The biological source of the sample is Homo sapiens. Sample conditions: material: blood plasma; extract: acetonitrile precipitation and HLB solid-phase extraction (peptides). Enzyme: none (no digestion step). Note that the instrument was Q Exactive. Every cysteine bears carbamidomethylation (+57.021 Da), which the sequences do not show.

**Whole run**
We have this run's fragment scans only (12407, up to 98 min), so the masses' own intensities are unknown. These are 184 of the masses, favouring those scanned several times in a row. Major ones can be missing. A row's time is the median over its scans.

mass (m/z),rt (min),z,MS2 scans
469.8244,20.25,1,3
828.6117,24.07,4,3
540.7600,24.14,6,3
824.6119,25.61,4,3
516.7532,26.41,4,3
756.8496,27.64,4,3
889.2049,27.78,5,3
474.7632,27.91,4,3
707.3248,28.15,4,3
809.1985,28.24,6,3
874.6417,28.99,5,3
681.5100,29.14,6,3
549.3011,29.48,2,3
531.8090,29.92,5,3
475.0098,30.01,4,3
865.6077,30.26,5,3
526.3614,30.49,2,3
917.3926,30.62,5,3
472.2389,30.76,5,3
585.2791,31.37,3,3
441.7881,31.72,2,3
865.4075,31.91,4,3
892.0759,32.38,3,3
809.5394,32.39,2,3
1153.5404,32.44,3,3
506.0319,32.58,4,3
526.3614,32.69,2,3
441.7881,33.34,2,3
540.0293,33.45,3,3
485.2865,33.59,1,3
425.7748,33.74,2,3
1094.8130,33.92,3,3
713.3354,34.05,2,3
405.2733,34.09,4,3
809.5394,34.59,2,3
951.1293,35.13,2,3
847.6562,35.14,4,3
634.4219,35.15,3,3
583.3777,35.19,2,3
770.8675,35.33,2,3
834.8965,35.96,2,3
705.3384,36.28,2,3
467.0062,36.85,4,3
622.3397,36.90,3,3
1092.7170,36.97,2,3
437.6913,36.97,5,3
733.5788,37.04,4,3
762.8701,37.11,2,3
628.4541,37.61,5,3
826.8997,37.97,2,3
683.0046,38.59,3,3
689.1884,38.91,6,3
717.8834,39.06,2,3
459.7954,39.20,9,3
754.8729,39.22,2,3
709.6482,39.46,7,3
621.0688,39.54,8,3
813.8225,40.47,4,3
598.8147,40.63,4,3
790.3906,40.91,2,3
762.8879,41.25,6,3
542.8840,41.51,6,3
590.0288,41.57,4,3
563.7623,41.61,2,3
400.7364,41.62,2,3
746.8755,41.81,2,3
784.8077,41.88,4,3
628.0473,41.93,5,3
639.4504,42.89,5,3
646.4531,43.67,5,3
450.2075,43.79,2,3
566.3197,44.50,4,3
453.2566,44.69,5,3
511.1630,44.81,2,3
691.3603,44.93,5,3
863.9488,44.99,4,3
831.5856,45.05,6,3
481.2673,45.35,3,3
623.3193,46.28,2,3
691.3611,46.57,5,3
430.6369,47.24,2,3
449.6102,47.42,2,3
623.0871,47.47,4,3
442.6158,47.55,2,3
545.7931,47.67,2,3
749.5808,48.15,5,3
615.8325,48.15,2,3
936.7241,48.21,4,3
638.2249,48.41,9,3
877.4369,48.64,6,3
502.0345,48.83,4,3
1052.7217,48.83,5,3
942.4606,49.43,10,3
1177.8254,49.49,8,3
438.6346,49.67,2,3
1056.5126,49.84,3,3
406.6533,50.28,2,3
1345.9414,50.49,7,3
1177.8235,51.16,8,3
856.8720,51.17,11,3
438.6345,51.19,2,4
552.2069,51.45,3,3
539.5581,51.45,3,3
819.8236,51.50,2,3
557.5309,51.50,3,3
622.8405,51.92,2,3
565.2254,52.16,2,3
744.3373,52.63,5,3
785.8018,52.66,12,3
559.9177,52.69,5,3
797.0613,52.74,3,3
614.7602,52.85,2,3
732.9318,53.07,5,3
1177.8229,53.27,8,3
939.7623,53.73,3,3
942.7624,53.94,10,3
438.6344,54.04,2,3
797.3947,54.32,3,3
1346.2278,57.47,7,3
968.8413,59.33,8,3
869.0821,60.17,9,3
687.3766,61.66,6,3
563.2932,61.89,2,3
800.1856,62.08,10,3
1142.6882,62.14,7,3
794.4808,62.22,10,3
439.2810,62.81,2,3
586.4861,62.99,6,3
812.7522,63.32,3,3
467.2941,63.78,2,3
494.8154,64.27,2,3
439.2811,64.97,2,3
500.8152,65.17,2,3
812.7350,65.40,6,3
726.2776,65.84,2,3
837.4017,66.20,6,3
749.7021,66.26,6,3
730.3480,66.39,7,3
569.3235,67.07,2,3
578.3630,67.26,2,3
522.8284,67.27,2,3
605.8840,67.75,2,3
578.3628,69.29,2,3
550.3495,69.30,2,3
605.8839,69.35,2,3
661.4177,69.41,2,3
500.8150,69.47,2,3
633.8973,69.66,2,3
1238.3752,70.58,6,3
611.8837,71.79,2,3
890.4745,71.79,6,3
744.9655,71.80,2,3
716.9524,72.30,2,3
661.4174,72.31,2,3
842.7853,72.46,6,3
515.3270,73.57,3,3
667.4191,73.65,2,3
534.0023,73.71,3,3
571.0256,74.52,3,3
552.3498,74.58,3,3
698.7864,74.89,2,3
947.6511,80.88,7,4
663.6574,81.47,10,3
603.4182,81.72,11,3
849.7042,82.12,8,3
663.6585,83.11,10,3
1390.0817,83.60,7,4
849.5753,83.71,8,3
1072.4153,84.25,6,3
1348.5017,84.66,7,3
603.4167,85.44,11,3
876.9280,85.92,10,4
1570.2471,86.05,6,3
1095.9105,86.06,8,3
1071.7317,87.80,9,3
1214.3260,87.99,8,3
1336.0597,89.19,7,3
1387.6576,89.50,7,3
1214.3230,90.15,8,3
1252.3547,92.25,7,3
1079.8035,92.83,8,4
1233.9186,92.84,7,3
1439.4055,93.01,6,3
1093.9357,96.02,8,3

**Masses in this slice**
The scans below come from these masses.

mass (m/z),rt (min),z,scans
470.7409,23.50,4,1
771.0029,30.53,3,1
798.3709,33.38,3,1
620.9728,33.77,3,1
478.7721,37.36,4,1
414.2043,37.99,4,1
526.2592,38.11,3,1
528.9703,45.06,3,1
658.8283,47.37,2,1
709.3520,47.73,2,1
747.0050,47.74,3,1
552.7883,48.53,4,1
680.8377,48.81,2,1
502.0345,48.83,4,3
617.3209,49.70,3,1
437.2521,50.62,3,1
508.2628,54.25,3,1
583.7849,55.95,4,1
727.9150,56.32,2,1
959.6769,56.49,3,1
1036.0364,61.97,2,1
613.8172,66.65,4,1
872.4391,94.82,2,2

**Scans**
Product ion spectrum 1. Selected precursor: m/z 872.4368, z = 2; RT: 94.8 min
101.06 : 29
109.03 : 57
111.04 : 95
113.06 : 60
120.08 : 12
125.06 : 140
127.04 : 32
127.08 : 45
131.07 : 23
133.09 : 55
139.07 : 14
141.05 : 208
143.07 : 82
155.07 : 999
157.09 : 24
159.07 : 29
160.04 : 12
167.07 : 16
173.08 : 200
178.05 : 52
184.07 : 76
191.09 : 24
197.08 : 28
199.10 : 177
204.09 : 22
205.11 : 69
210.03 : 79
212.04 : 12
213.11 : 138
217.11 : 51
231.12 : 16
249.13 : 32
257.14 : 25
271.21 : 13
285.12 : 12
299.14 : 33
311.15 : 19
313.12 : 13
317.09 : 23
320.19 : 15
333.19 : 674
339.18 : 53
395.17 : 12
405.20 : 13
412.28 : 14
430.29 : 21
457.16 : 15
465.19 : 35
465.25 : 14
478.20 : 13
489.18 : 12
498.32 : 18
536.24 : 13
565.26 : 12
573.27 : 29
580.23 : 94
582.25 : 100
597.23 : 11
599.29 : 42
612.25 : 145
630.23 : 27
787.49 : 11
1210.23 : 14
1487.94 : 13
Identified fragments: nothing assigned
Possible sequences: no reliable match

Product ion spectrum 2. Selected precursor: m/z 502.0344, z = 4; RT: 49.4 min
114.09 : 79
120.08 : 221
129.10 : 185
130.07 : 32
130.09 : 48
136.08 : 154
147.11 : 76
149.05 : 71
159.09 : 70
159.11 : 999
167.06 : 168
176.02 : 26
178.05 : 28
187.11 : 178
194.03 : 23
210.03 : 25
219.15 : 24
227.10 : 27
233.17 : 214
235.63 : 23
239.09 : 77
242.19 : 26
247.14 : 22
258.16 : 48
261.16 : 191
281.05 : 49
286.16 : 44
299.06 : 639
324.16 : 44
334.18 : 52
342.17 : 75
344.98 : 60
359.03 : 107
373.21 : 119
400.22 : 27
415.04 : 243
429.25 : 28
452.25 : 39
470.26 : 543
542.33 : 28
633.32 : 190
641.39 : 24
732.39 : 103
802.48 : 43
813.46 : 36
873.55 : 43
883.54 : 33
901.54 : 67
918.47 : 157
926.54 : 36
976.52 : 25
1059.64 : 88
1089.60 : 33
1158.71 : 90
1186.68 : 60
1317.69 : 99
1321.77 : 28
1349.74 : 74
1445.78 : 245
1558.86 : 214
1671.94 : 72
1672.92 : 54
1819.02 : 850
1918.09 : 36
Identified fragments: imm(F) (120.08), y1-H2O (129.10), y1-NH3 (130.09), imm(Y) (136.08), y1 (147.11), imm(W) (159.09), a2 (159.11), b2 (187.11), int. VF-CO (219.15), int. PE (227.10), int. FL-CO (233.17), y4 2+ (235.63), int. IK (242.19), int. VF (247.14), int. FL (261.16), int. VW (286.16), int. PPE (324.16), b3 (334.18), y3 (373.21), int. GDKV (400.22), b4-H2O (429.25), y4-H2O (452.25), y4 (470.26), b5-H2O (542.33), y5 (633.32), y6 (732.39), y7 (918.47), y11 (1317.69), y12 (1445.78), y13 (1558.86), y14 (1671.94), y15 (1819.02), y16 (1918.09)
Possible sequences:
1) SVFLIKGDKVWVYPPEK (high)

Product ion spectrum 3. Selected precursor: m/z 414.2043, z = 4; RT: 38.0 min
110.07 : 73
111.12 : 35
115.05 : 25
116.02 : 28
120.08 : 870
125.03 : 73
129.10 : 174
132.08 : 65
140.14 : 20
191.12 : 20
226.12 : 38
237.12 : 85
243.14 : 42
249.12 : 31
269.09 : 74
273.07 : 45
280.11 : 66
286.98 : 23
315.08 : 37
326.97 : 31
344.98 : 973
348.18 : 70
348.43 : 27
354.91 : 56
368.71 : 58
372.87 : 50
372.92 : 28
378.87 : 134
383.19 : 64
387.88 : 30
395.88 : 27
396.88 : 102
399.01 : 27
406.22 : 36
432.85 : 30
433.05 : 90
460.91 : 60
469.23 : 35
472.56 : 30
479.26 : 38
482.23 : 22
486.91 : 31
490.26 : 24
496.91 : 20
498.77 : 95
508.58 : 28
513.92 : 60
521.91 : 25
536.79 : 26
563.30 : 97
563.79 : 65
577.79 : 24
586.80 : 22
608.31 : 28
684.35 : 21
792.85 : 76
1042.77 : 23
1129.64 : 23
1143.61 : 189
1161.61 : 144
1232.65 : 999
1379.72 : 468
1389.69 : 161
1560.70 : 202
Identified fragments: imm(H) (110.07), imm(F) (120.08), y2 (237.12), int. NK (243.14), y9 3+ (387.88), y4 (479.26), y12 3+ (513.92), y9-H2O (1143.61), y9 (1161.61), y10 (1232.65), y11 (1379.72)
Possible sequences:
1) NCFAIRHFENKFA (high)

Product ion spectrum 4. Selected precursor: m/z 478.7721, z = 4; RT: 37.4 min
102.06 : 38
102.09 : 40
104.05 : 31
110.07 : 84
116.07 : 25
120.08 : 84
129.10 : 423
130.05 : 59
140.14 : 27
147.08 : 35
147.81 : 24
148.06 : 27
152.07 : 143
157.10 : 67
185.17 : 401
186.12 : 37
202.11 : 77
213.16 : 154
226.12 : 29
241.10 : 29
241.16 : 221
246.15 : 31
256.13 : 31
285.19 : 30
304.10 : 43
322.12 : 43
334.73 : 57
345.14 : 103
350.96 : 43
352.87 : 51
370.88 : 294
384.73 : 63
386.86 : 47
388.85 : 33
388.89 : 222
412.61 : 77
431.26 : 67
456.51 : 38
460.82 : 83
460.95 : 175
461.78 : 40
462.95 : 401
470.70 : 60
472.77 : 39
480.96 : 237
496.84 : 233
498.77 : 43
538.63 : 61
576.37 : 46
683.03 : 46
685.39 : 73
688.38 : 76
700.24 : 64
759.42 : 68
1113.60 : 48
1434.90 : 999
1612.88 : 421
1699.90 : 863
Identified fragments: y2 (147.08), a2 (185.17), b2 (213.16), y3 (246.15), y5 (431.26), y7 (688.38), y8 (759.42), y16 (1612.88), y17 (1699.90)
Possible sequences:
1) VLSPADKTNVKAAWGKVGA (fairly high)

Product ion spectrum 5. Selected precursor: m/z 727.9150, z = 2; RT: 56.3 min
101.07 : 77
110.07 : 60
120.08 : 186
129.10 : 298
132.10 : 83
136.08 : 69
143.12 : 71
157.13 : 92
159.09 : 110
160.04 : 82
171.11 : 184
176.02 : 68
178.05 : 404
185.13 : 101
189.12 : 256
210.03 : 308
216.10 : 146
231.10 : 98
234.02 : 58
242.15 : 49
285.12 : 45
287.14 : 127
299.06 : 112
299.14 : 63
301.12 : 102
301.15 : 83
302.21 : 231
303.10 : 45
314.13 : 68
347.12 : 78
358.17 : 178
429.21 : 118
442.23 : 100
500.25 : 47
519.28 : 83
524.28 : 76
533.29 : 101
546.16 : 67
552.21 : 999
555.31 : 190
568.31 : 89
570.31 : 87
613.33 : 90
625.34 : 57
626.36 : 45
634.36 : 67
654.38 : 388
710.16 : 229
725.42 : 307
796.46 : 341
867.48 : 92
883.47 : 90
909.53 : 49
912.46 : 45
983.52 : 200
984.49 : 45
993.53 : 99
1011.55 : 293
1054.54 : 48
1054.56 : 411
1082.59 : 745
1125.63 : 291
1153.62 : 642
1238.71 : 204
Identified fragments: nothing assigned
Possible sequences: none found

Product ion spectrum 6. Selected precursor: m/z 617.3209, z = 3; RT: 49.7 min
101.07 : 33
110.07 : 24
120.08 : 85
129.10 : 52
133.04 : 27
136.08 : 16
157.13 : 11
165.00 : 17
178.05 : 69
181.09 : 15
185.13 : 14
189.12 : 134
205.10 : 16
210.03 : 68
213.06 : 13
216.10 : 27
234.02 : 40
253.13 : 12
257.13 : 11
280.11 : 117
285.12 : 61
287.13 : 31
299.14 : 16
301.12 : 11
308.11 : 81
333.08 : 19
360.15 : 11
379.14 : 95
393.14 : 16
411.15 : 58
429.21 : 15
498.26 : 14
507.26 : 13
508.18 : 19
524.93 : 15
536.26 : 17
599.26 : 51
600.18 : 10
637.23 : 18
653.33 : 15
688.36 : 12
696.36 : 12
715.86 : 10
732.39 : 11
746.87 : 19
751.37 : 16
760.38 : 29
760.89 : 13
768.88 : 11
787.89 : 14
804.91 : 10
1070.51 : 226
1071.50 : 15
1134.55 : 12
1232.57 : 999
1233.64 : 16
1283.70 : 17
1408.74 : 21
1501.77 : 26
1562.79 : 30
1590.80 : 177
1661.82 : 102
Identified fragments: imm(Q) (101.07), imm(F) (120.08), a1 (133.04), y2 (189.12), a2 (280.11), int. ASQ (287.13), b2 (308.11), b3 (379.14), b4 (508.18), b5 (637.23), y8 (688.36), b13 2+ (696.36), b14-H2O 2+ (751.37), b14 2+ (760.38), b11 (1233.64), b14-H2O (1501.77), a15 (1562.79), b15 (1590.80), b16 (1661.82)
Possible sequences:
1) CFAEEGKKLVAASQAALG (high)

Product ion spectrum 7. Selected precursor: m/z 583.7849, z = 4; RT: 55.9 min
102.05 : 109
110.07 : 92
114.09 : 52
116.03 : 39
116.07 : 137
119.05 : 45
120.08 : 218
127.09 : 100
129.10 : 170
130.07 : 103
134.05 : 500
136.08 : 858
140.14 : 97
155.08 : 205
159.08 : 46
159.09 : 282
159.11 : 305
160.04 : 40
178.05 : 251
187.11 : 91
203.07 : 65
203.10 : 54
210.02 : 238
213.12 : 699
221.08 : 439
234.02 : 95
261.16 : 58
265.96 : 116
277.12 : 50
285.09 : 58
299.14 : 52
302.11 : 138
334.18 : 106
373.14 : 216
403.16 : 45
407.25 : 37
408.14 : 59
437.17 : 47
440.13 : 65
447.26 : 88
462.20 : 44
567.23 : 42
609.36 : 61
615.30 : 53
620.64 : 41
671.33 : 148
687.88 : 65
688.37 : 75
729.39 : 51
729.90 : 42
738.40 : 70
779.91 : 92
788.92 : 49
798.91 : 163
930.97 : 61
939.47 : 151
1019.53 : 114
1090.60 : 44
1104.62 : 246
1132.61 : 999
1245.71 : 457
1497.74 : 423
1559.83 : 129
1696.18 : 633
Identified fragments: imm(E) (102.05), imm(H) (110.07), y1-H2O (116.03), y1 (134.05), imm(Y) (136.08), int. AS (159.08), imm(W) (159.09), y2-H2O (203.07), int. TT (203.10), y2 (221.08), int. WD (302.11), int. YIG (334.18), int. TWD (403.16), y4-H2O (437.17), int. YIGI (447.26), b11 2+ (687.88), b12-H2O 2+ (729.39), b12 2+ (738.40), b13-H2O 2+ (779.91), b13 2+ (788.92), b15-NH3 2+ (930.97), b15 2+ (939.47), b8 (1019.53), a9 (1104.62), b9 (1132.61), b10 (1245.71), b13-NH3 (1559.83)
Possible sequences:
1) KEKHYYIGIIETTWDYASD (high)

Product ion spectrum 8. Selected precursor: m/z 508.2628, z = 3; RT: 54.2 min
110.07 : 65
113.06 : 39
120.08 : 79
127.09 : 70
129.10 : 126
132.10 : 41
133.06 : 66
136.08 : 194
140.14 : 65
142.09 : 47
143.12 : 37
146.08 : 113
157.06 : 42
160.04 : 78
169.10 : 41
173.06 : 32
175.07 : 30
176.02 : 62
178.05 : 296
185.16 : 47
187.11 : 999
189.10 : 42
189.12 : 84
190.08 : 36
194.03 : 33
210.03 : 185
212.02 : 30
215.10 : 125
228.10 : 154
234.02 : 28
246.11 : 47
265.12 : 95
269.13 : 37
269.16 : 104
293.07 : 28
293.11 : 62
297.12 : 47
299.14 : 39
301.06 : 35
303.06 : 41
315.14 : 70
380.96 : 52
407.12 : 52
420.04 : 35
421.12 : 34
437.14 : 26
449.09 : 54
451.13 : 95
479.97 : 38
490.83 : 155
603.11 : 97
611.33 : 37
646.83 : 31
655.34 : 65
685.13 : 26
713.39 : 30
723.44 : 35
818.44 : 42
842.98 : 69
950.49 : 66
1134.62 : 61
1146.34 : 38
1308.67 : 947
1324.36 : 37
Identified fragments: imm(F) (120.08), y1 (133.06), int. SS-H2O (157.06), y2-NH3 (173.06), int. SS (175.07), a2 (187.11), y2 (190.08), b2 (215.10), int. SSA-H2O (228.10), int. SSA (246.11), y11 2+ (611.33), y7-NH3 (818.44), y8 (950.49), y10 (1134.62), y12 (1308.67)
Possible sequences:
1) DVSSALDKLKEFGN (fairly high)

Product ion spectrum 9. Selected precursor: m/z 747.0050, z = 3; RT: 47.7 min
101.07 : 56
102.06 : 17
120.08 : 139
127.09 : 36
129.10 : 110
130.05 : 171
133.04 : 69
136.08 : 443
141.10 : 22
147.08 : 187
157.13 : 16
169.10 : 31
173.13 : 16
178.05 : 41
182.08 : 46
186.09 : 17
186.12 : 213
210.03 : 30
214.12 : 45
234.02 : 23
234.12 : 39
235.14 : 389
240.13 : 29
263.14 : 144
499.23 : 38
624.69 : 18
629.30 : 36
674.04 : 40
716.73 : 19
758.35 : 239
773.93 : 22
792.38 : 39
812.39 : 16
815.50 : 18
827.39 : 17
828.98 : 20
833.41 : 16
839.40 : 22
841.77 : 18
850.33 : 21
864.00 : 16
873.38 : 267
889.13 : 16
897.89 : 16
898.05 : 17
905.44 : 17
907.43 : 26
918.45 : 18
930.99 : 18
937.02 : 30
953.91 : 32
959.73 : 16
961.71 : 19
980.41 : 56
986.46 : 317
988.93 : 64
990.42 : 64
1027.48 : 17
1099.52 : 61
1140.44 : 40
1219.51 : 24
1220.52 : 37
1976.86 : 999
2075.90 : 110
Identified fragments: imm(E) (102.06), imm(F) (120.08), imm(C(cam)) (133.04), imm(Y) (136.08), y1 (182.08), a2 (235.14), b2 (263.14), y5 (629.30), y6 (758.35), y7 (873.38), b8 (980.41), y8 (986.46), y16 2+ (988.93), b9 (1140.44), y16 (1976.86), y17 (2075.90)
Possible sequences:
1) YVATRDNCCILDERFGSY (high)

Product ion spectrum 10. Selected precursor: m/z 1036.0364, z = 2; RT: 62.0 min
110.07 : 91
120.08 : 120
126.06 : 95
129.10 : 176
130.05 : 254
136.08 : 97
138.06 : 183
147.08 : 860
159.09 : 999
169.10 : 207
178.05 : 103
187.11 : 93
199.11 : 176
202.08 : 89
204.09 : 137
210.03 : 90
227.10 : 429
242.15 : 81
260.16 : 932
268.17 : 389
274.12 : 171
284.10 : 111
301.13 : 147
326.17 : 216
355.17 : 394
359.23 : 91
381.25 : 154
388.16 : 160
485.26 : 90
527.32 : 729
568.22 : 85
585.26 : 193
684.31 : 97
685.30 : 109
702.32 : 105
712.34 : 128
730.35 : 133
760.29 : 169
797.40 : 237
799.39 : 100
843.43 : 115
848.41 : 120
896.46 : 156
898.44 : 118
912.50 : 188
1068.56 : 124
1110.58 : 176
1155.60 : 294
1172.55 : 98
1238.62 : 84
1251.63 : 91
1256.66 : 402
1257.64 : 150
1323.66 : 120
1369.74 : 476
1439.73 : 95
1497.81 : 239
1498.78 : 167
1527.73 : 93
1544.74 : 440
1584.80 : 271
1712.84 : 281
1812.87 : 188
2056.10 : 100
Identified fragments: imm(H) (110.07), imm(F) (120.08), y1-NH3 (130.05), y1 (147.08), imm(W) (159.09), b2-H2O (169.10), b2 (187.11), int. NS (202.08), y2-H2O (242.15), y2 (260.16), int. PAV (268.17), int. SW (274.12), int. WN (301.13), y3 (359.23), int. PAVL (381.25), int. SWN (388.16), y5 (527.32), b7-H2O (684.31), b7-NH3 (685.30), b7 (702.32), b8-H2O (797.40), b17-NH3 2+ (848.41), b9-H2O (898.44), y8 (912.50), y11 (1155.60), y12 (1256.66), y13 (1369.74), y15 (1497.81), b15-NH3 (1527.73), b15 (1544.74), b17 (1712.84)
Possible sequences:
1) VSWNSGALTSGVHTFPAVLQ (high)

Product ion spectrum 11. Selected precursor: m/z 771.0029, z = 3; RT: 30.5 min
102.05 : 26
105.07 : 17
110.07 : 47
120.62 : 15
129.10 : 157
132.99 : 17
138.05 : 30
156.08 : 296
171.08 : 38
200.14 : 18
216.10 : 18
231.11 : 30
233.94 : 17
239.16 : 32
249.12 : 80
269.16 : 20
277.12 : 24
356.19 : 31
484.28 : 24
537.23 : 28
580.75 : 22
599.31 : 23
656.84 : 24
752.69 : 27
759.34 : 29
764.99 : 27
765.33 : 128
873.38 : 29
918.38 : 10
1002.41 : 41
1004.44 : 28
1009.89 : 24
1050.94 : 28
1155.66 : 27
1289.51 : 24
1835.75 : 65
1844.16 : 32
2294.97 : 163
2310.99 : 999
Identified fragments: a1 (102.05), imm(H) (110.07), y1 (156.08), a2 (249.12), y2 (269.16), b2 (277.12), y3 (356.19), y4 (484.28), y9 2+ (537.23), y10 2+ (580.75), y5 (599.31), y6 (759.34), prec-H2O 3+ (764.99), prec-NH3 3+ (765.33), y7 (873.38), y16 2+ (918.38), y8 (1002.41), b9-H2O (1004.44), y16 (1835.75), prec (2310.99)
Possible sequences:
1) EFAKTCVADESAENCDKSLH (high)

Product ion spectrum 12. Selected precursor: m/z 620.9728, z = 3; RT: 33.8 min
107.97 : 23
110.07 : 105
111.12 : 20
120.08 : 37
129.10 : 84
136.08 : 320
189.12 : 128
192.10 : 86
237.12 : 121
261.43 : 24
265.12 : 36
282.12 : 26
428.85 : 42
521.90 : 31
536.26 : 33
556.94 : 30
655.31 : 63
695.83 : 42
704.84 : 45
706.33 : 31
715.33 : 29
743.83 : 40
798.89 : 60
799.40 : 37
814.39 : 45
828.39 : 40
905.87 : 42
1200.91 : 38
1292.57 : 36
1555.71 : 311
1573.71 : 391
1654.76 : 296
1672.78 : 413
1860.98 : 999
Identified fragments: imm(H) (110.07), imm(Y) (136.08), y2 (189.12), a2 (237.12), b2 (265.12), int. HGS (282.12), b12-H2O 2+ (706.33), b12 2+ (715.33), b13 2+ (743.83), y15 2+ (798.89), b15-NH3 2+ (828.39), b11 (1292.57), b14-H2O (1555.71), b14 (1573.71), b15-H2O (1654.76), b15 (1672.78)
Possible sequences:
1) YTGERCQAVQVHGSVLG (fairly high)

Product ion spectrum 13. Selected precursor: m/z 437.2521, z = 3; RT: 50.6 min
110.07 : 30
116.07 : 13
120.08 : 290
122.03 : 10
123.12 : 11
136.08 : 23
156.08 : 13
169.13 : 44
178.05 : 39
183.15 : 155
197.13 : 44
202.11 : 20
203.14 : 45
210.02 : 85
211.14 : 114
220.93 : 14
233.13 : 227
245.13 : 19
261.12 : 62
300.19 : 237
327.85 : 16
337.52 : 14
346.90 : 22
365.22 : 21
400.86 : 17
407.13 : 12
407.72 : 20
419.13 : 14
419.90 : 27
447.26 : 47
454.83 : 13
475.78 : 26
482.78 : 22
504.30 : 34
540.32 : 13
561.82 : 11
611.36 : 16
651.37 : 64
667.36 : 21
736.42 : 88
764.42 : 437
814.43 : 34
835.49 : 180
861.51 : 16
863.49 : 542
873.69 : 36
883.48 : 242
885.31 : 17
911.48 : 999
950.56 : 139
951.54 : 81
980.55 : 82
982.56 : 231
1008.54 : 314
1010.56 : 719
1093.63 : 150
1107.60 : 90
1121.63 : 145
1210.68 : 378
Identified fragments: imm(H) (110.07), imm(F) (120.08), imm(Y) (136.08), a2 (169.13), b2 (197.13), y2 (203.14), y3 (300.19), y4 (447.26), y8 2+ (475.78), int. PRIH (504.30), int. PYPRIH (764.42), a7 (835.49), b7 (863.49), y8 (950.56), a8 (982.56), b8 (1010.56), b9 (1107.60), y10 (1210.68)
Possible sequences:
1) VPYPRIHFPLA (fairly high)

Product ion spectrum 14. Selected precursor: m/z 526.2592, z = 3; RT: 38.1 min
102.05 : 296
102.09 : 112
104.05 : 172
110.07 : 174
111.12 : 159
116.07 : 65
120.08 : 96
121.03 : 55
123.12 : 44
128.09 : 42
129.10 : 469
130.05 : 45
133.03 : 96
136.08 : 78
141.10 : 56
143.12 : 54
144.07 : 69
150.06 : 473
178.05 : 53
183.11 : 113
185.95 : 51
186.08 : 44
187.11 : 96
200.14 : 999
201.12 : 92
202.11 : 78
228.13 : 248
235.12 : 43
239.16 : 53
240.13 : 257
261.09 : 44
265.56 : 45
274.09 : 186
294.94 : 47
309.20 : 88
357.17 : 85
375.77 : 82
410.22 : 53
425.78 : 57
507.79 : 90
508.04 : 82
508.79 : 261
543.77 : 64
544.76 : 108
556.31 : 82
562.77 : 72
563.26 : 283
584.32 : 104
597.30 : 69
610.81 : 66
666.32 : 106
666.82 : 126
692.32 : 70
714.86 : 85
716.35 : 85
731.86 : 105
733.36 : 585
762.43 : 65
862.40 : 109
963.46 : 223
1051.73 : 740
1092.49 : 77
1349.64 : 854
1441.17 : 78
Identified fragments: imm(E) (102.05), imm(M) (104.05), y1 (150.06), a2 (200.14), b2 (228.13), y2-H2O (261.09), b3 (357.17), y4 (563.26), y10 2+ (610.81), y11-H2O 2+ (666.32), y11-NH3 2+ (666.82), y6-NH3 (716.35), y12 2+ (731.86), y6 (733.36), y7 (862.40), y8 (963.46), y9 (1092.49), y11 (1349.64)
Possible sequences:
1) NLEKETEGLRQEM (high)

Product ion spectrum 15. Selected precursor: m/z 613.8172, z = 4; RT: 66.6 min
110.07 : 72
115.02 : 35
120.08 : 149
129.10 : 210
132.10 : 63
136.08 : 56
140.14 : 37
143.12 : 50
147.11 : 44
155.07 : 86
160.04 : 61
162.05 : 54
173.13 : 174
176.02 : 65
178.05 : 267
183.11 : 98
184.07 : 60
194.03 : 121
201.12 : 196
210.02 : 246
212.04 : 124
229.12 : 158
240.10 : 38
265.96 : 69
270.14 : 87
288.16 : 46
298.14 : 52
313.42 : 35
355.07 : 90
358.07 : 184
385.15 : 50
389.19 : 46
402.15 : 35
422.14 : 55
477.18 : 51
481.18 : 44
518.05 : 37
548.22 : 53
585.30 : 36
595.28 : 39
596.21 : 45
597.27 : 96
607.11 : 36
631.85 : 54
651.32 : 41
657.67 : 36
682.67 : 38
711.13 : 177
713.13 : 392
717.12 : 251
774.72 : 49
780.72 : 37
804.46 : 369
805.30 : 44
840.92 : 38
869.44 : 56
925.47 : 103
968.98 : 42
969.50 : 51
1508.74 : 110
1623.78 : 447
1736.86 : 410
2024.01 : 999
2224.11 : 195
Identified fragments: imm(F) (120.08), a2 (201.12), b2 (229.12), a3 (288.16), b3-H2O (298.14), b6-H2O (585.30), y11 2+ (631.85), y7 (804.46), y16 2+ (925.47), y17 2+ (968.98), y13 (1508.74), y14 (1623.78), y15 (1736.86), y18 (2024.01), y20 (2224.11)
Possible sequences:
1) IDSLSSLLDDMTKNDPFKARVS (fairly high)

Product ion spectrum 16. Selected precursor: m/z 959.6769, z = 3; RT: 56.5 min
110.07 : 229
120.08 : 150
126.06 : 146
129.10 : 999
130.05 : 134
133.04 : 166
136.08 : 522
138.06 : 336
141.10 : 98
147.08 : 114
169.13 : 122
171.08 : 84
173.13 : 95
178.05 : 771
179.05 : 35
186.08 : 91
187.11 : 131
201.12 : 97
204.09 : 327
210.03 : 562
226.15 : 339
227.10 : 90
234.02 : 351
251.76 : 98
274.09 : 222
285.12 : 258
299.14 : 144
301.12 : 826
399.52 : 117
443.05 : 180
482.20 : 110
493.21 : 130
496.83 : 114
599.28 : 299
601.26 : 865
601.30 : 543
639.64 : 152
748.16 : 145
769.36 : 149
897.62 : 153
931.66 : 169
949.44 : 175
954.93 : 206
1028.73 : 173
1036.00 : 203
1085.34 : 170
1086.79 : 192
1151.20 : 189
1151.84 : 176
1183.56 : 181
Identified fragments: nothing assigned
Possible sequences: no confident match

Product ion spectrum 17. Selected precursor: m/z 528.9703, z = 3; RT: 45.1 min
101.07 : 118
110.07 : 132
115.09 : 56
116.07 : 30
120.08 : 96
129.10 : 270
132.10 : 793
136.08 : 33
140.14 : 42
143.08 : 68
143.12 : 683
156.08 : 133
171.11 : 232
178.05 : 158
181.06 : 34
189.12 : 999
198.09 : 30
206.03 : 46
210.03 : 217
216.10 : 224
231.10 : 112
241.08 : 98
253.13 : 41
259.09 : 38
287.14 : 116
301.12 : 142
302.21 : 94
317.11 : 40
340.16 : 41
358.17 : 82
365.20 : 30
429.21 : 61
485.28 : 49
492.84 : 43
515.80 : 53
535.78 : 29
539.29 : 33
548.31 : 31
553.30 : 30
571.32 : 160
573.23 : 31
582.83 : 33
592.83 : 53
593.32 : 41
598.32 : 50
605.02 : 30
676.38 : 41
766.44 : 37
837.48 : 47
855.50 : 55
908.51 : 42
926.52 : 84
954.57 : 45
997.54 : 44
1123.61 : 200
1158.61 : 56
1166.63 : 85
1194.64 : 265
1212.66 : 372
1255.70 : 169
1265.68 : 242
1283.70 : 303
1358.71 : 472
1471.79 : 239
Identified fragments: imm(Q) (101.07), int. AA-CO (115.09), y1 (132.10), int. AA (143.08), y2-H2O (171.11), y2 (189.12), int. SQ-H2O (198.09), int. SQ (216.10), a2 (231.10), b2-H2O (241.08), b2 (259.09), int. ASQ (287.14), y3 (302.21), int. AASQ (358.17), b11 2+ (571.32), b12-NH3 2+ (598.32), b8-H2O (837.48), b8 (855.50), b11-H2O (1123.61), b12 (1212.66), a13 (1255.70), b13-H2O (1265.68), b13 (1283.70)
Possible sequences:
1) EEGKKLVAASQAALGL (high)

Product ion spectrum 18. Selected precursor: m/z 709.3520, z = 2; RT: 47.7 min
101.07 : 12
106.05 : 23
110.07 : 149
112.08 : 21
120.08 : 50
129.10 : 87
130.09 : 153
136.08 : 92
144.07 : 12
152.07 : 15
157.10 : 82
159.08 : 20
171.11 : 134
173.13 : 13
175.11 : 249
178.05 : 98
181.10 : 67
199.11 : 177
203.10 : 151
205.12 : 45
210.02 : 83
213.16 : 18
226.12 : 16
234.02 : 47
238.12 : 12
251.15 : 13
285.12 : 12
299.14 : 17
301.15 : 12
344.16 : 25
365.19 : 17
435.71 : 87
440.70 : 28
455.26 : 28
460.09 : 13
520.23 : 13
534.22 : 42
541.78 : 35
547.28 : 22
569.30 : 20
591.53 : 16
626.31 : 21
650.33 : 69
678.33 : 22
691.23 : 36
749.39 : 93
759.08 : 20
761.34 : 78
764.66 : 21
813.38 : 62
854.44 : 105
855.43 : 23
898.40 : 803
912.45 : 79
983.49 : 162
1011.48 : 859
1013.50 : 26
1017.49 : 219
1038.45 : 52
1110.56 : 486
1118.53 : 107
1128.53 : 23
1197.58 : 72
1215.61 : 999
Identified fragments: y1 (106.05), imm(H) (110.07), imm(Y) (136.08), a2 (175.11), b2 (203.10), y2 (205.12), int. LNH (365.19), y4 (455.26), int. PTYGD (534.22), y5 (569.30), y12-NH3 2+ (650.33), y8 (854.44), y9 (1017.49), y10 (1118.53), y11-H2O (1197.58), y11 (1215.61)
Possible sequences:
1) TTPTYGDLNHLVS (high)

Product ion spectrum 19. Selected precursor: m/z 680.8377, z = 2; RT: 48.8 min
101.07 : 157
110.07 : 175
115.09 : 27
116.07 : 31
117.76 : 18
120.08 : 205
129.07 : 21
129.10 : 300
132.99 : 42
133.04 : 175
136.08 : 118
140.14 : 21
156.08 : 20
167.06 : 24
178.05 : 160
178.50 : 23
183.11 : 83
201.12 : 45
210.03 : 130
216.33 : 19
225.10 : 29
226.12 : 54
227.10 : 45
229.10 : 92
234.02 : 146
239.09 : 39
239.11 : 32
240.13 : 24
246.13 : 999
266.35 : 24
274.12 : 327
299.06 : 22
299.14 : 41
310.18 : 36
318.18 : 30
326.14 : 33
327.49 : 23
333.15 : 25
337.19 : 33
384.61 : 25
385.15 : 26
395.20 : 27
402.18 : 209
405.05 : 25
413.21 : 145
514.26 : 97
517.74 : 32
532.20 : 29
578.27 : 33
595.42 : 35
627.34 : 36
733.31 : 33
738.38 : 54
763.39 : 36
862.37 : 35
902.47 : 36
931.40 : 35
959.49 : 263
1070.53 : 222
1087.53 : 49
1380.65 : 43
Identified fragments: imm(Q) (101.07), imm(H) (110.07), imm(F) (120.08), a1 (133.04), int. SL-H2O (183.11), int. SL (201.12), int. HS (225.10), int. TH (239.11), a2 (246.13), b2 (274.12), int. THS (326.14), int. QGF (333.15), b3-NH3 (385.15), y4-H2O (395.20), b3 (402.18), y4 (413.21), y5 (514.26), b10-NH3 2+ (578.27), y6 (627.34), y7-NH3 (738.38), y8 (902.47), y9 (959.49), y10-NH3 (1070.53), y10 (1087.53)
Possible sequences:
1) CLQGFQLTHSLG (high)

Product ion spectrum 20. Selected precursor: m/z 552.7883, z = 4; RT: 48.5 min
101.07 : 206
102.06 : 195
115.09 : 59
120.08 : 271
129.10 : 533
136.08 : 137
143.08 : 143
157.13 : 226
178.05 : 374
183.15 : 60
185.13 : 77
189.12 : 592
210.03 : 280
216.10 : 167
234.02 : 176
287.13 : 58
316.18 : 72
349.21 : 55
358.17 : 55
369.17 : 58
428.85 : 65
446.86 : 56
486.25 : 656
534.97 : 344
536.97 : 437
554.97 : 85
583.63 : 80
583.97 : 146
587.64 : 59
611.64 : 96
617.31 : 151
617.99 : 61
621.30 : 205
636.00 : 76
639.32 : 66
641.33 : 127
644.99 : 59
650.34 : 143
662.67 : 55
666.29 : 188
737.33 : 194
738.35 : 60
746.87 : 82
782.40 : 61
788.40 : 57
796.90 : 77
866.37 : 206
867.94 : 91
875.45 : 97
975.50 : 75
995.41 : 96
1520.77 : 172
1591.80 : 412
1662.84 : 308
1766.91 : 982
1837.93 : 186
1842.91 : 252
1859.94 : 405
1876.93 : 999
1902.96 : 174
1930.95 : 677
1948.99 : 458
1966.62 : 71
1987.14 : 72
Compared with scan 6, the neutral mass is about 358.18 Da heavier. Shared peaks include scan 6's y2. Moved by the same mass: that scan's b2 to 666.29 (b5 here), b3 to 737.33 (b6 here), b4 to 866.37 (b7 here), b5 to 995.41 (b8 here), b11 to 1591.80 (b14 here).
Identified fragments: imm(Q) (101.07), imm(E) (102.06), imm(F) (120.08), y2 (189.12), int. ASQ (287.13), int. AASQ (358.17), b6 2+ (369.17), b15 3+ (554.97), b16 3+ (583.97), y7 (617.31), b18 3+ (650.34), b5 (666.29), b6 (737.33), b7 (866.37), b16 2+ (875.45), b8 (995.41), b13 (1520.77), b14 (1591.80), b15 (1662.84), b17-H2O (1859.94), b18-H2O (1930.95), b18 (1948.99)
Possible sequences:
1) KETCFAEEGKKLVAASQAALG (high)

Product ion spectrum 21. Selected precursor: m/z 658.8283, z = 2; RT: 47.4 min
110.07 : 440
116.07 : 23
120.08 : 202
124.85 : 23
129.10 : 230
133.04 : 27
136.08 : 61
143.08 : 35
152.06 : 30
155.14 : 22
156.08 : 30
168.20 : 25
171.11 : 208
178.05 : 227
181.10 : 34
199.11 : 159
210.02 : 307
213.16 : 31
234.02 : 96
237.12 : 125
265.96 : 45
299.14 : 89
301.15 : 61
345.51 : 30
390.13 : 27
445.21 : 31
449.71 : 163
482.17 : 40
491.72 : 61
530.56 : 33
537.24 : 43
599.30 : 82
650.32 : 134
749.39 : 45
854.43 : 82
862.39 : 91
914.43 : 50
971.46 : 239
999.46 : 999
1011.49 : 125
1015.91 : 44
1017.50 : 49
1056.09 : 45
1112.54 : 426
Identified fragments: imm(H) (110.07), imm(Y) (136.08), a2 (171.11), b2-H2O (181.10), b2 (199.11), int. LV (213.16), b4-H2O (445.21), y11-H2O 2+ (599.30), prec-NH3 2+ (650.32), b8 (862.39), a9 (971.46), b9 (999.46), y9 (1017.50), b10 (1112.54)
Possible sequences:
1) TPTYGDLNHLVS (high)

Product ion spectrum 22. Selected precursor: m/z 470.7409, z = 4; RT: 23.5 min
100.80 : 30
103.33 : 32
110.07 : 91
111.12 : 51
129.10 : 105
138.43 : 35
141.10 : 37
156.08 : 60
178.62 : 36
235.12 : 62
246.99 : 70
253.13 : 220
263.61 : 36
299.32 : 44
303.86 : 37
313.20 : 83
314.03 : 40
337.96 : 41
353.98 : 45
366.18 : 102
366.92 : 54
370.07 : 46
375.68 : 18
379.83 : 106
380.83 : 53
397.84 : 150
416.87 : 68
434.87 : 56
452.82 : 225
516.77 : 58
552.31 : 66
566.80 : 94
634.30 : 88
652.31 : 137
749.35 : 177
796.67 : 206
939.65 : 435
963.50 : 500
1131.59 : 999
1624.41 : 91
Identified fragments: imm(H) (110.07), y1 (156.08), y2-H2O (235.12), y2 (253.13), y8-H2O 2+ (366.18), y7-H2O (634.30), y7 (652.31), y8 (749.35), b10 (963.50), b12 (1131.59)
Possible sequences:
1) VSSKPQAHGAPAPPSGSAPH (fairly high)

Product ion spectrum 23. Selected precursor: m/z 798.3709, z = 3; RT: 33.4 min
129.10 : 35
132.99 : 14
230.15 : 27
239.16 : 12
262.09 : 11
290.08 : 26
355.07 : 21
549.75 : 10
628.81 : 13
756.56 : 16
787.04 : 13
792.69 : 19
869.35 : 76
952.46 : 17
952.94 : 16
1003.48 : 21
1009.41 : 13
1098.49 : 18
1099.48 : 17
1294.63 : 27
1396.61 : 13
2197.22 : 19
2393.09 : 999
Identified fragments: a2 (262.09), b2 (290.08), y9 2+ (549.75), prec-NH3 3+ (792.69), y7 (869.35), y17 2+ (952.46), y9 (1098.49), b10 (1099.48), y11 (1294.63), prec (2393.09)
Possible sequences:
1) CEVTHQGLSSPVTKSFNRGEC (fairly high)

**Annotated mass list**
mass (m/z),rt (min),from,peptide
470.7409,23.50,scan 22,VSSKPQAHGAPAPPSGSAPH
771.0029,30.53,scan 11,EFAKTCVADESAENCDKSLH
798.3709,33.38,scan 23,CEVTHQGLSSPVTKSFNRGEC
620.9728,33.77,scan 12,YTGERCQAVQVHGSVLG
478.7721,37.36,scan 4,VLSPADKTNVKAAWGKVGA
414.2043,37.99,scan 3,NCFAIRHFENKFA
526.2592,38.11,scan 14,NLEKETEGLRQEM
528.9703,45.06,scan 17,EEGKKLVAASQAALGL
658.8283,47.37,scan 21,TPTYGDLNHLVS
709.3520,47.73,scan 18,TTPTYGDLNHLVS
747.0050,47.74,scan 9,YVATRDNCCILDERFGSY
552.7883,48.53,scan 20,KETCFAEEGKKLVAASQAALG
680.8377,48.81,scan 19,CLQGFQLTHSLG
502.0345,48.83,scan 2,SVFLIKGDKVWVYPPEK
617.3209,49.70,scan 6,CFAEEGKKLVAASQAALG
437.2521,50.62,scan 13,VPYPRIHFPLA
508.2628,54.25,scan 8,DVSSALDKLKEFGN
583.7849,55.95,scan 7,KEKHYYIGIIETTWDYASD
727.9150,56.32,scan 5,unassigned
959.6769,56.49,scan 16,unassigned
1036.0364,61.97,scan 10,VSWNSGALTSGVHTFPAVLQ
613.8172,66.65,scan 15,IDSLSSLLDDMTKNDPFKARVS
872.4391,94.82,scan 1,unassigned